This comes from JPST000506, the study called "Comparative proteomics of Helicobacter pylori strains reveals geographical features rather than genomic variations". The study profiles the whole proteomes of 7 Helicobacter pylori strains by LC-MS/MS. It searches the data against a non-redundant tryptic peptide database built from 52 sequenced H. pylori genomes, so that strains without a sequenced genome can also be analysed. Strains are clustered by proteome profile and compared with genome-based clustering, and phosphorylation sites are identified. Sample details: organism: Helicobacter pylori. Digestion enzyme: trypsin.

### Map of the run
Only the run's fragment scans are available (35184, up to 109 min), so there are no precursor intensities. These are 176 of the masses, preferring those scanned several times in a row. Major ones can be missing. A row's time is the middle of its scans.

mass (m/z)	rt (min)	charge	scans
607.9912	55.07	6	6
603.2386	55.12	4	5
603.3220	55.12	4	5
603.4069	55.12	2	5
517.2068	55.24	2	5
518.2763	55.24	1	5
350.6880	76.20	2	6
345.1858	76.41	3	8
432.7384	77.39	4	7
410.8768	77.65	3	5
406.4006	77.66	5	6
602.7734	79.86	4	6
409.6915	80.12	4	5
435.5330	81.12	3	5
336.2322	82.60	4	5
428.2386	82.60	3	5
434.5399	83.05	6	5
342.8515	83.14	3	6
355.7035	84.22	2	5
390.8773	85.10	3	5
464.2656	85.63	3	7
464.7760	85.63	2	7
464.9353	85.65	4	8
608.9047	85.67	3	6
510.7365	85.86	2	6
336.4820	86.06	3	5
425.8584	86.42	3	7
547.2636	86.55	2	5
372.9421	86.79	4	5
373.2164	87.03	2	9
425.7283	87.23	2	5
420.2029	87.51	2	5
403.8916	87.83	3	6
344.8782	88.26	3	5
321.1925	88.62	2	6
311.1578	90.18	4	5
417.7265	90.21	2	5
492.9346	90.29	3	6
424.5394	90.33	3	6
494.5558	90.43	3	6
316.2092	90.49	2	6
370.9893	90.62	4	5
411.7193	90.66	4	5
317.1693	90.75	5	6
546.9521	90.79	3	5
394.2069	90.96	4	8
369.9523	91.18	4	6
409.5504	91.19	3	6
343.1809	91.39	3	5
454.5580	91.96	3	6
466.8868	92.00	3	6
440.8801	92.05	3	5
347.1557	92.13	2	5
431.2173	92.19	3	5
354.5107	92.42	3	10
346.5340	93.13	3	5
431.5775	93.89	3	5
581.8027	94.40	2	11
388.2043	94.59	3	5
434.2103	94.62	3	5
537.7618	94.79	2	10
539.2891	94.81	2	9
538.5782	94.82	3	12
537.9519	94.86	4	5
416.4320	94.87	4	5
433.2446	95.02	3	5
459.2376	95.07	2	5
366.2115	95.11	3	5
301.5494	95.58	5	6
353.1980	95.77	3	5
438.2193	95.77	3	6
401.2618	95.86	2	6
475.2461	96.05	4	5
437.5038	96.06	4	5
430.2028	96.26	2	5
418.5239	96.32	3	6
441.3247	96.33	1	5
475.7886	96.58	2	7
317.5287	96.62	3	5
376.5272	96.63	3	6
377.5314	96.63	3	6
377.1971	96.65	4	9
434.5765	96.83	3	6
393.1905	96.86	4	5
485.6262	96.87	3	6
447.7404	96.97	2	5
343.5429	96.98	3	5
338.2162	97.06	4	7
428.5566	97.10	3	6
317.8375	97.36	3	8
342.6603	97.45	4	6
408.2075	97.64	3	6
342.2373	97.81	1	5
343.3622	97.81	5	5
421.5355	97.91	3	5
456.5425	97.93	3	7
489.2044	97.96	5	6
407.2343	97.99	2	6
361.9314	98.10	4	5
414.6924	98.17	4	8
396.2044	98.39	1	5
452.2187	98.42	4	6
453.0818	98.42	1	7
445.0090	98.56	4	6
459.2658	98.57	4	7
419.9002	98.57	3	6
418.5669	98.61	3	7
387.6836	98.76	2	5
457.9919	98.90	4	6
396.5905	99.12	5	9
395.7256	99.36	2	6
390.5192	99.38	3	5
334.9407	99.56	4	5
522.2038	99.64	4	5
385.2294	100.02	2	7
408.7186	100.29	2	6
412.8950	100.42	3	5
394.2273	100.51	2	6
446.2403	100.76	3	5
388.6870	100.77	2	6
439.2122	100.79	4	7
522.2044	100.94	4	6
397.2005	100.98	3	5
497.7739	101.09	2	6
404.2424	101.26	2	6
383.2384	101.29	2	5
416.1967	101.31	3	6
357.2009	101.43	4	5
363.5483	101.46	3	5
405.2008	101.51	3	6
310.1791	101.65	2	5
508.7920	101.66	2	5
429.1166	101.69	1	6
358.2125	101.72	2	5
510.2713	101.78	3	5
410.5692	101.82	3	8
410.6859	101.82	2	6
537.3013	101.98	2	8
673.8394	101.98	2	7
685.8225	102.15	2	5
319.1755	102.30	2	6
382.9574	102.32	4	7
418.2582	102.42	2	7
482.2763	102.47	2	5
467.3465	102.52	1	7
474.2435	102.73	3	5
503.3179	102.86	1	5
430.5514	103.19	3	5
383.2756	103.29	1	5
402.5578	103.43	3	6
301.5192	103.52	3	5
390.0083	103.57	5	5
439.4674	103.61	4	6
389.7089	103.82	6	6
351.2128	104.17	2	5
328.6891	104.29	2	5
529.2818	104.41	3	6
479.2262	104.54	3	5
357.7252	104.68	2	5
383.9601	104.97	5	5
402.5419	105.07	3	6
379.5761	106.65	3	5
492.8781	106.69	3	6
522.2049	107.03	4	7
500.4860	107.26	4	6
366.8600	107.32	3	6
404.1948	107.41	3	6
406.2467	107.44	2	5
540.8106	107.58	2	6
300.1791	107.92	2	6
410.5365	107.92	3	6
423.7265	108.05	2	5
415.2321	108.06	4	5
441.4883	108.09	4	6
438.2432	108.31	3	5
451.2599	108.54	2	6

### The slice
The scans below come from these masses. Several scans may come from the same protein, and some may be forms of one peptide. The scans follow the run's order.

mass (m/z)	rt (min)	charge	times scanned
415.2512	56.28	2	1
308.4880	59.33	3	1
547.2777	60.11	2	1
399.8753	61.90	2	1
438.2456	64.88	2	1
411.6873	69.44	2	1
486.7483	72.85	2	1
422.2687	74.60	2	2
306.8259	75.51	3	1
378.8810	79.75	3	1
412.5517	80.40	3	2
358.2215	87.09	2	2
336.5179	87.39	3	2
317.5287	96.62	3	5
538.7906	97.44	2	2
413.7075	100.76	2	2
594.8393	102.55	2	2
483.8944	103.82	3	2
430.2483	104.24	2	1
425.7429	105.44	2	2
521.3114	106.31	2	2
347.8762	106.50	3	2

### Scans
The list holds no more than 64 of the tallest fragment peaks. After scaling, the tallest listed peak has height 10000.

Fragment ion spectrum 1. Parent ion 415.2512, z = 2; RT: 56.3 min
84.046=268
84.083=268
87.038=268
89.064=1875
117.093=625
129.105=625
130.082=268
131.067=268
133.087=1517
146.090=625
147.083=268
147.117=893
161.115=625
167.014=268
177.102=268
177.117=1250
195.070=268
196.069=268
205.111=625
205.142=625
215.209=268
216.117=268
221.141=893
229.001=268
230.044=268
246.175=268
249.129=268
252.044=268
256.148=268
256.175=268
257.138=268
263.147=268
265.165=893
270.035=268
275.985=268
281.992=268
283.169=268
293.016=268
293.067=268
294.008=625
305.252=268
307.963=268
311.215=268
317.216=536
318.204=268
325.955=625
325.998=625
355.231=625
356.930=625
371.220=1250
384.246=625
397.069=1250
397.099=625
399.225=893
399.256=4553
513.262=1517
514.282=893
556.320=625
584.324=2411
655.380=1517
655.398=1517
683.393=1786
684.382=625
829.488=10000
Assigned peaks: 147.117 = y1; 246.175 = y2; 317.216 = y3; 256.175 = b2; 384.246 = b3; 513.262 = b4; 257.138 = b4++; 584.324 = b5; 683.393 = b6; 129.105 = y1-H2O; 130.082 = y1-NH3; 556.320 = y5-H2O; 655.380 = y6-H2O; 829.488 = precursor; 84.046 = imm. E-H2O
ID: RVQEAVK
Assignment confidence: 0.75

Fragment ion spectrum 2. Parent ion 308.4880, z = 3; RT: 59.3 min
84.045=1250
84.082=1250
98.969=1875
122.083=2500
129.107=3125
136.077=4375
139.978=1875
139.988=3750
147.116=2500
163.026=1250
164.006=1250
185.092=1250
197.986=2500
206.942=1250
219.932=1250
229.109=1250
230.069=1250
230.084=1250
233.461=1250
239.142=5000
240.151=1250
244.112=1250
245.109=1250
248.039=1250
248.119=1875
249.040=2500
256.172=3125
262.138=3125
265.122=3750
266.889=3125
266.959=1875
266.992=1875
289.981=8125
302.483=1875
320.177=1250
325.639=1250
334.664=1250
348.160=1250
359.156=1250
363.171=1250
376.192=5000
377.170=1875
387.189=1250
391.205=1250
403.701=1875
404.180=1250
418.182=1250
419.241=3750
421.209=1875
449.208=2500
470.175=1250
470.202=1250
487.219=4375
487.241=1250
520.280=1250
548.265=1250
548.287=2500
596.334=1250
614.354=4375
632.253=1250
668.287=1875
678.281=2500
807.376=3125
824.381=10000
Assigned peaks: 147.116 = y1; 262.138 = y2; 376.192 = y3; 668.287 = y5; 824.381 = y6; 256.172 = b2; 419.241 = b3; 548.287 = b4; 245.109 = y2-NH3; 359.156 = y3-NH3; 487.219 = y4-H2O; 244.112 = y4-H2O++; 325.639 = y5-H2O++; 807.376 = y6-NH3; 403.701 = y6-H2O++; 404.180 = y6-NH3++; 239.142 = b2-NH3; 520.280 = a4; 302.483 = precursor-H2O+++; 449.208 = int(RYE); 84.045 = imm. E-H2O; 84.082 = imm. K-NH3; 136.077 = imm. Y
ID: VRYENDK
Assignment confidence: 0.90

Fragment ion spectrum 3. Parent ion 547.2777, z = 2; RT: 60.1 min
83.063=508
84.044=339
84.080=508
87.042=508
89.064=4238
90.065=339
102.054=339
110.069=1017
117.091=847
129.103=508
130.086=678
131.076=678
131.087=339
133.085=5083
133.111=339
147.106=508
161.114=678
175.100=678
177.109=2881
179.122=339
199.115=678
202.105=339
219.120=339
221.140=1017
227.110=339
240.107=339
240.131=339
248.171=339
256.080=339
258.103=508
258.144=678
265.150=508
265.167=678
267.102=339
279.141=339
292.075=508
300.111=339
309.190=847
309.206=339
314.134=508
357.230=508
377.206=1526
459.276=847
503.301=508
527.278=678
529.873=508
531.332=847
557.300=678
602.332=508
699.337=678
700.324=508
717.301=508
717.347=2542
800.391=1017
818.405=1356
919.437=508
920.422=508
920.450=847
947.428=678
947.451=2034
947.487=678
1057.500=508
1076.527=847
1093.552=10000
Assigned peaks: 377.206 = y3; 357.230 = b3; 602.332 = b6; 717.347 = b7; 818.405 = b8; 947.451 = b9; 129.103 = y1-H2O; 130.086 = y1-NH3; 258.144 = y2-H2O; 919.437 = y9-H2O; 920.422 = y9-NH3; 699.337 = b7-H2O; 700.324 = b7-NH3; 800.391 = b8-H2O; 1093.552 = precursor; 84.044 = imm. E-H2O; 84.080 = imm. K-NH3; 102.054 = imm. E
ID: RSISGTDTEK
Assignment confidence: 0.99

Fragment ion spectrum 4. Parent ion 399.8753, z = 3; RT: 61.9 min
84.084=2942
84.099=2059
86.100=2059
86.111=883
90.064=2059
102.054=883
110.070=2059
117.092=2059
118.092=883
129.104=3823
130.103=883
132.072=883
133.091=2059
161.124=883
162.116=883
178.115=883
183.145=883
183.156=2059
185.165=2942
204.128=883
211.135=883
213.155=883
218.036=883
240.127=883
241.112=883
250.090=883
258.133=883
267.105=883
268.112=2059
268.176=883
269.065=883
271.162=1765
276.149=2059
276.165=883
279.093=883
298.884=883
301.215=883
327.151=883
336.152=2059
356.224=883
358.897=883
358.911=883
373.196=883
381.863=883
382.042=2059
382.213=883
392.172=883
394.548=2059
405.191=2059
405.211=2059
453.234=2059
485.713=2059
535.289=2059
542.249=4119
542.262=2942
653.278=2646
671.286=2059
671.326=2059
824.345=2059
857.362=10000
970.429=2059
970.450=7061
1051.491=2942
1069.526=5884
Assigned peaks: 276.149 = y2; 405.191 = y3; 542.262 = y4; 671.286 = y5; 336.152 = y5++; 857.362 = y7; 970.450 = y8; 485.713 = y8++; 1069.526 = y9; 1051.491 = b9; 129.104 = y1-H2O; 258.133 = y2-H2O; 653.278 = y5-H2O; 327.151 = y5-H2O++; 392.172 = y6-NH3++; 211.135 = b2-NH3; 453.234 = b8-NH3++; 185.165 = int(VL-CO); 213.155 = int(VL); 267.105 = int(EH); 102.054 = imm. E; 110.070 = imm. H
ID: KVLGEEHEEK
Assignment confidence: 0.99

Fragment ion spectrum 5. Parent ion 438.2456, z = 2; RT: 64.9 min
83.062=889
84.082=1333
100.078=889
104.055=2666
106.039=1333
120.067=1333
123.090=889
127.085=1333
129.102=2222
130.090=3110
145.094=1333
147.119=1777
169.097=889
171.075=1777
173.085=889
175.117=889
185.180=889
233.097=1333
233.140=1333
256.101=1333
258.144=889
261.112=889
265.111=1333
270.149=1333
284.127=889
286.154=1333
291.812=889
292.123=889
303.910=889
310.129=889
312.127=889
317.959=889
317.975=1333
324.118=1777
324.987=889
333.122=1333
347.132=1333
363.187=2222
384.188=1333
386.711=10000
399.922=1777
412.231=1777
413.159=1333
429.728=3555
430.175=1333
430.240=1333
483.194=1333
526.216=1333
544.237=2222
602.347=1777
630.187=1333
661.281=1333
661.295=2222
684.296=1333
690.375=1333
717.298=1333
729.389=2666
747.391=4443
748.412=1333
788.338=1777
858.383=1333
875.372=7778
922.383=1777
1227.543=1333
Assigned peaks: 363.187 = y3; 690.375 = y6; 747.391 = y7; 729.389 = b7; 129.102 = y1-H2O; 130.090 = y1-NH3; 258.144 = y2-H2O; 169.097 = b2-NH3; 284.127 = b3-NH3; 429.728 = precursor-NH3++; 84.082 = imm. K-NH3
ID: KGDIVSEK
Assignment confidence: 0.99

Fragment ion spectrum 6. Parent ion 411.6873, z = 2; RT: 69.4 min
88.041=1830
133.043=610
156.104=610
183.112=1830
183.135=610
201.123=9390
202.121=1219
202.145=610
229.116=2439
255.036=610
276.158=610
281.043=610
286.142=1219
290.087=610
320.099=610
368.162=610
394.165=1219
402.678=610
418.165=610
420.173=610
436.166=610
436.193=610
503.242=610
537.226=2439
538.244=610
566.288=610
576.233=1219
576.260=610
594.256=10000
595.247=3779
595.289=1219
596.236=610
Assigned peaks: 276.158 = y2; 436.193 = y3; 537.226 = y4; 594.256 = y5; 229.116 = b2; 286.142 = b3; 418.165 = y3-H2O; 576.233 = y5-H2O; 88.041 = a1; 201.123 = a2; 402.678 = precursor-H2O++; 290.087 = int(C(+57.02)E); 133.043 = imm. C(cam)
ID: DIGTC(+57.02)EK
Assignment confidence: 0.98

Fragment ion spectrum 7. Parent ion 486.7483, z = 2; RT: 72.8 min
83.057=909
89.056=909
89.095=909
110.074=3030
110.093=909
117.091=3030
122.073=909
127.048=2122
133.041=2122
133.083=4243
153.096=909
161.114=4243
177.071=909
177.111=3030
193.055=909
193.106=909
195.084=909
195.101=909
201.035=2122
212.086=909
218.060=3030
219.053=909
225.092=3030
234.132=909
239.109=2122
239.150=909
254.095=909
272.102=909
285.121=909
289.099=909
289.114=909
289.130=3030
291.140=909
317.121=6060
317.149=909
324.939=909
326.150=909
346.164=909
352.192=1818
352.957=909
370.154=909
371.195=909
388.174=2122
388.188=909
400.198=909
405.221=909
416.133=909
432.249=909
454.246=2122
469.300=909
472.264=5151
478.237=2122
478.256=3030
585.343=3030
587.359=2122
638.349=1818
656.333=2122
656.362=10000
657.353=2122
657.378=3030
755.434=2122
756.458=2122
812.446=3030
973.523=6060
Assigned peaks: 371.195 = y3; 472.264 = y4; 585.343 = y5; 656.362 = y6; 755.434 = y7; 812.446 = y8; 218.060 = b2; 317.121 = b3; 388.174 = b4; 454.246 = y4-H2O; 638.349 = y6-H2O; 370.154 = b4-H2O; 133.041 = a1; 289.130 = a3; 478.237 = precursor-NH3++; 225.092 = int(HS); 239.109 = int(TH); 352.192 = int(ITH); 110.074 = imm. H
ID: C(+57.02)GVAITHSK
Assignment confidence: 0.99

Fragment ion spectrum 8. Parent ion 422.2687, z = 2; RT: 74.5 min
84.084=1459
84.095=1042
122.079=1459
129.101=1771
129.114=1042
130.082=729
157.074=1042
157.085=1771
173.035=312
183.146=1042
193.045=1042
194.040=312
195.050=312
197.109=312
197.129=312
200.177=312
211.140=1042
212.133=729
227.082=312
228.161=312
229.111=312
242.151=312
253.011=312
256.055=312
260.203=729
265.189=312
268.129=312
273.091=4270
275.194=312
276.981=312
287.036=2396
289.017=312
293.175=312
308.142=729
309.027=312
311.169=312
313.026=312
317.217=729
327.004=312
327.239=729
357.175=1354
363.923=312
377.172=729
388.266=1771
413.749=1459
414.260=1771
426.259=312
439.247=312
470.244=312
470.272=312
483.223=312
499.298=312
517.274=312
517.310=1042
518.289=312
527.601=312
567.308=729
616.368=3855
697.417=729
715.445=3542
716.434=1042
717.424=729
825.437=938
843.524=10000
Assigned peaks: 260.203 = y2; 317.217 = y3; 388.266 = y4; 517.310 = y5; 616.368 = y6; 715.445 = y7; 327.239 = b3; 697.417 = b7; 129.101 = y1-H2O; 130.082 = y1-NH3; 499.298 = y5-H2O; 211.140 = b2-NH3; 439.247 = b4-NH3; 567.308 = b6-NH3; 200.177 = a2; 413.749 = precursor-NH3++; 242.151 = int(AGI); 357.175 = int(VEAG); 84.084 = imm. K-NH3
ID: KVVEAGIK
Assignment confidence: 0.99

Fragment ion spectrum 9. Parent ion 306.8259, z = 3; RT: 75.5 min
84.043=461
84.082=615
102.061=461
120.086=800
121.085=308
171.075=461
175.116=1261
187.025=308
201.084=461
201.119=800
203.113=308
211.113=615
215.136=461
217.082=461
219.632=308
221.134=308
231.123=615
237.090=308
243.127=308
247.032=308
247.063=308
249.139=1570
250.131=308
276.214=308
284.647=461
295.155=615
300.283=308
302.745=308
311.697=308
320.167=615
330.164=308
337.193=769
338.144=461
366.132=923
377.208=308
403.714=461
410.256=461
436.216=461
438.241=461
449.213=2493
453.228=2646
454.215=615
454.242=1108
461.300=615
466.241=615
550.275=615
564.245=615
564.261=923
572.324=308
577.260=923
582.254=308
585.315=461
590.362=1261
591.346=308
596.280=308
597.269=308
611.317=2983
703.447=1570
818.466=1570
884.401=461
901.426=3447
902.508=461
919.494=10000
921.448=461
Assigned peaks: 175.116 = y1; 453.228 = y3; 582.254 = y4; 337.193 = b3; 466.241 = b4; 436.216 = y3-NH3; 564.261 = y4-H2O; 249.139 = b2-NH3; 320.167 = b3-NH3; 449.213 = b4-NH3; 596.280 = b5-NH3; 438.241 = a4; 338.144 = int(HAE); 84.043 = imm. E-H2O; 84.082 = imm. K-NH3
ID: KHAEFMR
Assignment confidence: 0.95

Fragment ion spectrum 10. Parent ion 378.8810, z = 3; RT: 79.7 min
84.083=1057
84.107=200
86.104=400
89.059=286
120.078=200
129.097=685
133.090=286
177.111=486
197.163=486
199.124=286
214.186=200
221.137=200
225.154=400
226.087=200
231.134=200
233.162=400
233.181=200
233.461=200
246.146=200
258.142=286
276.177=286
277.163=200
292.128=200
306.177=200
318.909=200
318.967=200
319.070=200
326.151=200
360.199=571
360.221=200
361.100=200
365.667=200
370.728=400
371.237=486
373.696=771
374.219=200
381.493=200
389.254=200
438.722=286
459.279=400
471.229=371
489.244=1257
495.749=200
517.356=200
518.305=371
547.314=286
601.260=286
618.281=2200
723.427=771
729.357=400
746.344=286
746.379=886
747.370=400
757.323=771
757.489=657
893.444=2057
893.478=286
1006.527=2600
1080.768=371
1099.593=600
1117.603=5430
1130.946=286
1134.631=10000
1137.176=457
Assigned peaks: 360.199 = y3; 489.244 = y4; 618.281 = y5; 746.379 = y6; 373.696 = y6++; 893.444 = y7; 1006.527 = y8; 389.254 = b3; 517.356 = b4; 471.229 = y4-H2O; 601.260 = y5-NH3; 729.357 = y6-NH3; 438.722 = y7-NH3++; 225.154 = b2-NH3; 371.237 = b3-H2O; 214.186 = a2; 1134.631 = precursor; 84.083 = imm. K-NH3; 120.078 = imm. F; 747.370 = y6 isotope
ID: KLFKEENAR
Assignment confidence: 0.99

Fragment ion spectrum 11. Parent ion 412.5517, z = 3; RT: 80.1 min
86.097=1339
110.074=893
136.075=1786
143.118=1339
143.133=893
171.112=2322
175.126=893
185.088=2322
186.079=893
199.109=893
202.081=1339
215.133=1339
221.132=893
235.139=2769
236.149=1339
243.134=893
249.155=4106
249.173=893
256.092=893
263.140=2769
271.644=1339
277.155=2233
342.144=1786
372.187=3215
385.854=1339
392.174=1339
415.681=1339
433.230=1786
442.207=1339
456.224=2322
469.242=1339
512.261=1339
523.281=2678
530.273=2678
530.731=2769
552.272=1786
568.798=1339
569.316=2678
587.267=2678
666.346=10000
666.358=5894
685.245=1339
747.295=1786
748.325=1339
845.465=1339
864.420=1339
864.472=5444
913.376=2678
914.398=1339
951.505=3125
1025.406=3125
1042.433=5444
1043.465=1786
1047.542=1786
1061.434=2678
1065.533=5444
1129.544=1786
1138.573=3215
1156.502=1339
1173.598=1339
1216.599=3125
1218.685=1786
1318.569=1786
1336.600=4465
Assigned peaks: 456.224 = y4; 569.316 = y5; 666.358 = y6; 864.472 = y8; 951.505 = y9; 1065.533 = y10; 568.798 = y11++; 171.112 = b2; 372.187 = b4; 469.242 = b5; 1047.542 = y10-H2O; 552.272 = b6-H2O; 143.118 = a2; 86.097 = imm. L/I; 110.074 = imm. H
ID: VANSPTPIGHDK
Assignment confidence: 0.99

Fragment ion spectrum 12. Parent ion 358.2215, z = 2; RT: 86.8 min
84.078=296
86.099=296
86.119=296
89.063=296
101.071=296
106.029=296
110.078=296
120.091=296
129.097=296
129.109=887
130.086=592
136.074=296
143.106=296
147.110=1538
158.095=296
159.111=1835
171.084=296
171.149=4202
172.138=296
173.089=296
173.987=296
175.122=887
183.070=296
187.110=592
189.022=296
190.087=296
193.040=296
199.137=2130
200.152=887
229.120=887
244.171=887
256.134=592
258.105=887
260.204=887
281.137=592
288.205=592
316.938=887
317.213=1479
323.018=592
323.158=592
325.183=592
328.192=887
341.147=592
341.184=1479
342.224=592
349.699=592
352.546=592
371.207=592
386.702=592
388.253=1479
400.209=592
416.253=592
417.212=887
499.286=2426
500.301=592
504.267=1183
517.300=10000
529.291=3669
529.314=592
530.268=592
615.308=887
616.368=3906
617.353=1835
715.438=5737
Relative to scan 8, this peptide measures about 128.09 Da lighter. The peaks in common include scan 8's y2, y3, y5 and y6.
Assigned peaks: 147.110 = y1; 260.204 = y2; 317.213 = y3; 388.253 = y4; 517.300 = y5; 616.368 = y6; 199.137 = b2; 328.192 = b3; 130.086 = y1-NH3; 499.286 = y5-H2O; 171.149 = a2; 349.699 = precursor-NH3++; 715.438 = precursor; 229.120 = int(VE); 258.105 = int(EAG); 84.078 = imm. K-NH3
ID: VVEAGIK
Assignment confidence: 0.99

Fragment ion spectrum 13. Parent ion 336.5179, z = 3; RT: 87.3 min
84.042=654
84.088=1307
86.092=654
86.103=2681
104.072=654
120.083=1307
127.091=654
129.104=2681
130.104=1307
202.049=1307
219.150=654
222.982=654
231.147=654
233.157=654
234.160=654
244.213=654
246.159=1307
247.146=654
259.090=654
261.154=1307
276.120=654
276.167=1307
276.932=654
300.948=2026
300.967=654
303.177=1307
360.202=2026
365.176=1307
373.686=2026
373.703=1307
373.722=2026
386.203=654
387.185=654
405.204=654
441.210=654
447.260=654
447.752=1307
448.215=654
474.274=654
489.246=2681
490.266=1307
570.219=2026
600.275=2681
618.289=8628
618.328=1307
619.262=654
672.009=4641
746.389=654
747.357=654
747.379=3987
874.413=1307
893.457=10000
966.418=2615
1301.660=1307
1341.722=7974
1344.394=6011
Assigned peaks: 246.159 = y2; 360.202 = y3; 489.246 = y4; 618.289 = y5; 746.389 = y6; 373.703 = y6++; 893.457 = y7; 600.275 = y5-H2O; 365.176 = y6-NH3++; 387.185 = int(KEE); 120.083 = imm. F
ID: LFKEENAR as its M+1 isotope
Assignment confidence: 0.99

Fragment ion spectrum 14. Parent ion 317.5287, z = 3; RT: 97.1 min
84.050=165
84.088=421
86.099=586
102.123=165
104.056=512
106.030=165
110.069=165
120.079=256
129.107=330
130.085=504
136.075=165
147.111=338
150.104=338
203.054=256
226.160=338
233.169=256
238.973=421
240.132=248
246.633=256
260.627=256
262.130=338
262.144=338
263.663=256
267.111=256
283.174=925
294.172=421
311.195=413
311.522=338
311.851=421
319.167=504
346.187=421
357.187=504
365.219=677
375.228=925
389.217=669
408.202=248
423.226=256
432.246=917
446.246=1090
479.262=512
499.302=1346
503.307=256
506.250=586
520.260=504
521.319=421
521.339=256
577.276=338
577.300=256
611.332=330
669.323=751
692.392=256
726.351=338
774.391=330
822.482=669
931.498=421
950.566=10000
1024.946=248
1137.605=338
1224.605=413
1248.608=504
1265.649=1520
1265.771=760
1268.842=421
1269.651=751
Assigned peaks: 147.111 = y1; 294.172 = y2; 365.219 = y3; 283.174 = y5++; 822.482 = y7; 129.107 = b2++; 130.085 = y1-NH3; 311.522 = precursor-H2O+++; 311.851 = precursor-NH3+++; 950.566 = precursor; 86.099 = imm. L/I; 120.079 = imm. F
ID: KKESLAFK
Assignment confidence: 0.85

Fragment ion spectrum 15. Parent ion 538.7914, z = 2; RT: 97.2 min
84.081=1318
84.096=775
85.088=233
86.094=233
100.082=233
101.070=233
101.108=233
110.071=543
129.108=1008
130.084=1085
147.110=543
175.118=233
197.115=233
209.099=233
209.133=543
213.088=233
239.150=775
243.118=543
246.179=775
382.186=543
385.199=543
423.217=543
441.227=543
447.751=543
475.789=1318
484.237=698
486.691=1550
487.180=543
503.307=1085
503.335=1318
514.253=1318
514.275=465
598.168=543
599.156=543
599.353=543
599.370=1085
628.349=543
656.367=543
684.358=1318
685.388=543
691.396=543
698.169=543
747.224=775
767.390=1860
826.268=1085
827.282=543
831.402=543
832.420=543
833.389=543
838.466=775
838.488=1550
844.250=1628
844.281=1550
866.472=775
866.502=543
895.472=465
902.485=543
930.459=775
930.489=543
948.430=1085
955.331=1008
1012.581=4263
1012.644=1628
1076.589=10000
Assigned peaks: 147.110 = y1; 246.179 = y2; 514.253 = b4; 684.358 = b6; 831.402 = b7; 930.459 = b8; 130.084 = y1-NH3; 628.349 = y6-CH4SO; 239.150 = b2-NH3; 767.390 = b7-CH4SO; 866.472 = b8-CH4SO; 656.367 = a6; 84.081 = imm. K-NH3; 86.094 = imm. L/I; 101.108 = imm. K; 832.420 = b7 isotope
ID: VREELGM(+15.99)VK
Assignment confidence: 0.90

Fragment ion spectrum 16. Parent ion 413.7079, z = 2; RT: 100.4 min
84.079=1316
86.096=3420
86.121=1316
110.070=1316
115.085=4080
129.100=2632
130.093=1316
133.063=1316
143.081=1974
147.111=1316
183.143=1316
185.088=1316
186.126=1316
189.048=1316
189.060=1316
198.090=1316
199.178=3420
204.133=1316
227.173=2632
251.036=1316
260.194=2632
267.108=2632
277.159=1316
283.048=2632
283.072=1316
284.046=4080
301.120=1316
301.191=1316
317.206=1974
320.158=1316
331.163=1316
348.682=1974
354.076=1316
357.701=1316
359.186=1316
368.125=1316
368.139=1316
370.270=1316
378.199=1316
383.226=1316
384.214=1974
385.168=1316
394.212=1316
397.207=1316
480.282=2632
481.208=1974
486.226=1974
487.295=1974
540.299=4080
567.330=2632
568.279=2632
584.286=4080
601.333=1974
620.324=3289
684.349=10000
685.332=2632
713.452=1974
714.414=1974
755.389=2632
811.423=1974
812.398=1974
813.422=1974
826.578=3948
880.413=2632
Assigned peaks: 147.111 = y1; 204.133 = y2; 317.206 = y3; 480.282 = y4; 684.349 = y6; 755.389 = y7; 378.199 = y7++; 143.081 = b2; 129.100 = y1-H2O; 186.126 = y2-H2O; 115.085 = a2; 368.125 = int(GM(+15.99)Y); 481.208 = int(GM(+15.99)YL); 84.079 = imm. K-NH3; 86.096 = imm. L/I
ID: AAGM(+15.99)YLGK
Assignment confidence: 0.99

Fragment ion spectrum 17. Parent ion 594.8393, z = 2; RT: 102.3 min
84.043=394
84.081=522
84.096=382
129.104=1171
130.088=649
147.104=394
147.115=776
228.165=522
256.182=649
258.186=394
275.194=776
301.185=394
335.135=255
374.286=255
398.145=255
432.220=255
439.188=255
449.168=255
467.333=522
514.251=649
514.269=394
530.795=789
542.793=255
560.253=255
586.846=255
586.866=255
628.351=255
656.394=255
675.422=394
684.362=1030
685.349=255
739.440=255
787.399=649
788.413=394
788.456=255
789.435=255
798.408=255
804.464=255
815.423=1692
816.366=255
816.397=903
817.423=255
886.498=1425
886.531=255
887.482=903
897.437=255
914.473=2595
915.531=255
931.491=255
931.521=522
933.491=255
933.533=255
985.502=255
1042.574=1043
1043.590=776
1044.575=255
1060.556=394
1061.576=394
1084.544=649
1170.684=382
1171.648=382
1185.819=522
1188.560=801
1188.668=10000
Compared with scan 15, the neutral mass is about 112.10 Da heavier. Shared peaks include that scan's b6 and y1. Shifted by that mass: that scan's b8 to 1042.574 (b9 here).
Assigned peaks: 147.115 = y1; 374.286 = y3; 675.422 = y6; 804.464 = y7; 933.491 = y8; 256.182 = b2; 514.269 = b4; 684.362 = b6; 815.423 = b7; 914.473 = b8; 1042.574 = b9; 129.104 = y1-H2O; 130.088 = y1-NH3; 258.186 = y2-NH3; 915.531 = y8-H2O; 798.408 = b7-NH3; 897.437 = b8-NH3; 1188.668 = precursor; 84.043 = imm. E-H2O; 84.081 = imm. K-NH3; 1043.590 = b9 isotope
ID: VREELGMVKK
Assignment confidence: 0.99

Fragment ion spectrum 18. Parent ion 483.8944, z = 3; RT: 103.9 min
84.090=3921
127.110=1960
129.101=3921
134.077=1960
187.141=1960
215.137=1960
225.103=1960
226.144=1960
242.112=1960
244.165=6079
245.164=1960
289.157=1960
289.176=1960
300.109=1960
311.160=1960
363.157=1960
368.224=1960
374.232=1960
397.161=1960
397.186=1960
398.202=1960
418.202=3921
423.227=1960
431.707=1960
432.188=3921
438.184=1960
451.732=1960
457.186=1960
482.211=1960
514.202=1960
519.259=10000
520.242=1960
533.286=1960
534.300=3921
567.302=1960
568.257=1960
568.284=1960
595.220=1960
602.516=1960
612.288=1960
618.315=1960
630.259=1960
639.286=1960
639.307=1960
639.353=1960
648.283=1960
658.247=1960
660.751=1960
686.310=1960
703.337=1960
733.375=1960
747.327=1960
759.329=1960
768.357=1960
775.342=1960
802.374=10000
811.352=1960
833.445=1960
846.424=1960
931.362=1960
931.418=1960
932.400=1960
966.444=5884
Assigned peaks: 289.157 = y2; 418.202 = y3; 519.259 = y4; 648.283 = y5; 811.352 = y6; 639.286 = y10++; 397.186 = b4; 639.307 = b6; 802.374 = b7; 931.418 = b8; 630.259 = y5-H2O; 242.112 = b3-H2O; 311.160 = b6-H2O++
ID: ATSHIEYETENR
Assignment confidence: 0.99

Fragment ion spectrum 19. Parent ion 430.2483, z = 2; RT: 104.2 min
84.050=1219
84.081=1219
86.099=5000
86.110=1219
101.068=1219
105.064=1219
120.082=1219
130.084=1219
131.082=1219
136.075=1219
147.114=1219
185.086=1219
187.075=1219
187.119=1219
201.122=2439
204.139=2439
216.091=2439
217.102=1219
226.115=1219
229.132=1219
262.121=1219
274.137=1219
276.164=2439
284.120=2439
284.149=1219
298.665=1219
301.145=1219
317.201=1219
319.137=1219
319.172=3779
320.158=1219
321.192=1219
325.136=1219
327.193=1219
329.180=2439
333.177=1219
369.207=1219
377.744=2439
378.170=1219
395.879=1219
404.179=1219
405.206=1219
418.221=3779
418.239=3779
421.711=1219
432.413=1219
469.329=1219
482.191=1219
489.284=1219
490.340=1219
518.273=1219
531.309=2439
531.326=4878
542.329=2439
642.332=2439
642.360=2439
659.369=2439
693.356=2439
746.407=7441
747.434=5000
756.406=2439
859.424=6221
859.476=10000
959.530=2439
Assigned peaks: 147.114 = y1; 319.172 = y2; 418.221 = y3; 531.309 = y4; 659.369 = y5; 746.407 = y6; 201.122 = b2; 329.180 = b3; 130.084 = y1-NH3; 301.145 = y2-H2O; 642.332 = y5-NH3; 321.192 = y5-H2O++; 859.476 = precursor; 84.081 = imm. K-NH3; 86.099 = imm. L/I; 101.068 = imm. Q
ID: ISQLVD(+57.02)K
Assignment confidence: 0.75

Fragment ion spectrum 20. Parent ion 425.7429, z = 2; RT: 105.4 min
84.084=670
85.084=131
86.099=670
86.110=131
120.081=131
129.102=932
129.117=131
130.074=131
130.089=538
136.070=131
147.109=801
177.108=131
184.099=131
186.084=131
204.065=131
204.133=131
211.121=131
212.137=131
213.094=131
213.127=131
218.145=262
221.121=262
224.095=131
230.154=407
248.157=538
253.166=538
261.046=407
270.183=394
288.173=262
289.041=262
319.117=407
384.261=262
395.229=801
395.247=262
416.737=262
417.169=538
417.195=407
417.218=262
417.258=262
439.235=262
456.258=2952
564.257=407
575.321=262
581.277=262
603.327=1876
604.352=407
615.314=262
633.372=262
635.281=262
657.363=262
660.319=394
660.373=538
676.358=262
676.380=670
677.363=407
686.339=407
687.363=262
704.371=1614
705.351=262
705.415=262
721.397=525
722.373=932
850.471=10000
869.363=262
Assigned peaks: 147.109 = y1; 248.157 = y2; 395.229 = y3; 581.277 = y5; 270.183 = b2; 456.258 = b4; 603.327 = b5; 704.371 = b6; 129.102 = y1-H2O; 130.089 = y1-NH3; 230.154 = y2-H2O; 564.257 = y5-NH3; 253.166 = b2-NH3; 439.235 = b4-NH3; 686.339 = b6-H2O; 687.363 = b6-NH3; 575.321 = a5; 676.380 = a6; 416.737 = precursor-H2O++; 417.218 = precursor-NH3++; 850.471 = precursor; 86.099 = imm. L/I; 120.081 = imm. F
ID: LRADFTK
Assignment confidence: 0.95

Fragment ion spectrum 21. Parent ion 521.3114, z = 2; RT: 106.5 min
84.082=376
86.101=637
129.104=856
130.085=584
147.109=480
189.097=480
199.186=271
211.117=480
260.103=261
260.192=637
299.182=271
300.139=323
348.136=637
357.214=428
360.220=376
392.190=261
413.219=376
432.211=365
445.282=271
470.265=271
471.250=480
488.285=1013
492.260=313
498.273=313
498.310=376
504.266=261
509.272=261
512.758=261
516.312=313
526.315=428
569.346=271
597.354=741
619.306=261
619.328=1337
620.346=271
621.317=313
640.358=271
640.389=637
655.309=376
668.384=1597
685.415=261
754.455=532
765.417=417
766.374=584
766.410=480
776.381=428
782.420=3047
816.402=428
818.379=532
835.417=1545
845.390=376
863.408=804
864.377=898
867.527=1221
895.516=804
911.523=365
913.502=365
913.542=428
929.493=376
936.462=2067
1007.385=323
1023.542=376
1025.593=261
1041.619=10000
Assigned peaks: 147.109 = y1; 260.192 = y2; 445.282 = y4; 516.312 = y5; 299.182 = b3; 413.219 = b4; 526.315 = b5; 597.354 = b6; 668.384 = b7; 782.420 = b8; 895.516 = b9; 129.104 = y1-H2O; 130.085 = y1-NH3; 357.214 = y3-NH3; 211.117 = b2-NH3; 509.272 = b5-NH3; 765.417 = b8-NH3; 498.310 = a5; 569.346 = a6; 640.389 = a7; 1041.619 = precursor; 84.082 = imm. K-NH3
ID: ARANLAANLK
Assignment confidence: 0.99

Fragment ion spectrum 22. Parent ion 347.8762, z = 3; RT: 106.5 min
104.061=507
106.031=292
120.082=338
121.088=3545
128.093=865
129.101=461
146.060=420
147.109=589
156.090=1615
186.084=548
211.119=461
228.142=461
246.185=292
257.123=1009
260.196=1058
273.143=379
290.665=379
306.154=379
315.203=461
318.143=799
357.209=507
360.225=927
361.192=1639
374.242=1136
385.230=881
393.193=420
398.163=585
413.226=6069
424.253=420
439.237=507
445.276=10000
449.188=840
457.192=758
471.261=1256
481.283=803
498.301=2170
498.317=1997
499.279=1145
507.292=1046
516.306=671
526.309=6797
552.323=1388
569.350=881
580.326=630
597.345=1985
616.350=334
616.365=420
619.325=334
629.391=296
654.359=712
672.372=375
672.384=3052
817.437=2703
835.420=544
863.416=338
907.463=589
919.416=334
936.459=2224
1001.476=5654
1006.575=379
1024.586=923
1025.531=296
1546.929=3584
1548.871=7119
The same neutral mass as scan 21, at another charge and at about the same time. The peaks in common include that scan's b4, b5, b6, y1, y2, y4 and y5.
Assigned peaks: 147.109 = y1; 260.196 = y2; 374.242 = y3; 445.276 = y4; 516.306 = y5; 629.391 = y6; 315.203 = y6++; 228.142 = b2; 413.226 = b4; 526.309 = b5; 597.345 = b6; 129.101 = y1-H2O; 357.209 = y3-NH3; 499.279 = y5-NH3; 211.119 = b2-NH3; 580.326 = b6-NH3; 290.665 = b6-NH3++; 385.230 = a4; 498.317 = a5; 569.350 = a6; 257.123 = int(AAN)
ID: ARANLAANLK
Assignment confidence: 0.99

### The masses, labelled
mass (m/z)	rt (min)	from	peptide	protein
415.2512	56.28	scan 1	RVQEAVK (uncertain)	a variant or close relative of nifU, if the peptide is right
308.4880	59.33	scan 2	VRYENDK	rpoBC
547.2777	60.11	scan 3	RSISGTDTEK	lpp20
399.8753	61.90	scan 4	KVLGEEHEEK	rpoBC
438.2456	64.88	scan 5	KGDIVSEK	a variant or close relative of rpoBC
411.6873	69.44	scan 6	DIGTC(+57.02)EK	rpoBC
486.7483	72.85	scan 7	C(+57.02)GVAITHSK	rpoBC
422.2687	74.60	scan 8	KVVEAGIK	rpoBC
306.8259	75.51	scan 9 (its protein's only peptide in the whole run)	KHAEFMR	nuoB (rests on one peptide)
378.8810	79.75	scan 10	KLFKEENAR	rpoBC
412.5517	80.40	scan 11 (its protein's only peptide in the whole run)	VANSPTPIGHDK	DUF342 domain-containing protein (A0AAE7P6C7) (rests on one peptide)
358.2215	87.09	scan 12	VVEAGIK	rpoBC
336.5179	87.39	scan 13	LFKEENAR as its M+1 isotope	rpoBC
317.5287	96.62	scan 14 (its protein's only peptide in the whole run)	KKESLAFK	Outer membrane protein HefG (A0AB73RCA1) (rests on one peptide)
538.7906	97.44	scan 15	VREELGM(+15.99)VK	lpp20
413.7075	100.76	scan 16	AAGM(+15.99)YLGK	nifU
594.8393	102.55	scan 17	VREELGMVKK	lpp20
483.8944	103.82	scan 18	ATSHIEYETENR	tuf
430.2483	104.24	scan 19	ISQLVD(+57.02)K (uncertain)	lpp20, if the peptide is right
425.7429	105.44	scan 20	LRADFTK	rpoBC
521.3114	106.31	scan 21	ARANLAANLK	lpp20
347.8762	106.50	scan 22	ARANLAANLK	lpp20

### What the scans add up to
- Scans 2, 4, 5, 6, 7, 8, 10, 12, 13 and 20: 10 peptides of Bifunctional DNA-directed RNA polymerase subunit beta-beta' (rpoBC, O25806) or of its close relatives.
- Scans 3, 15, 17, 21 and 22: 4 peptides of LPP20 lipoprotein (lpp20, P0A0V0). These scans cover residues 89-98, 119-128 and 166-175 of its 175 residues. Scan 19 may belong here too.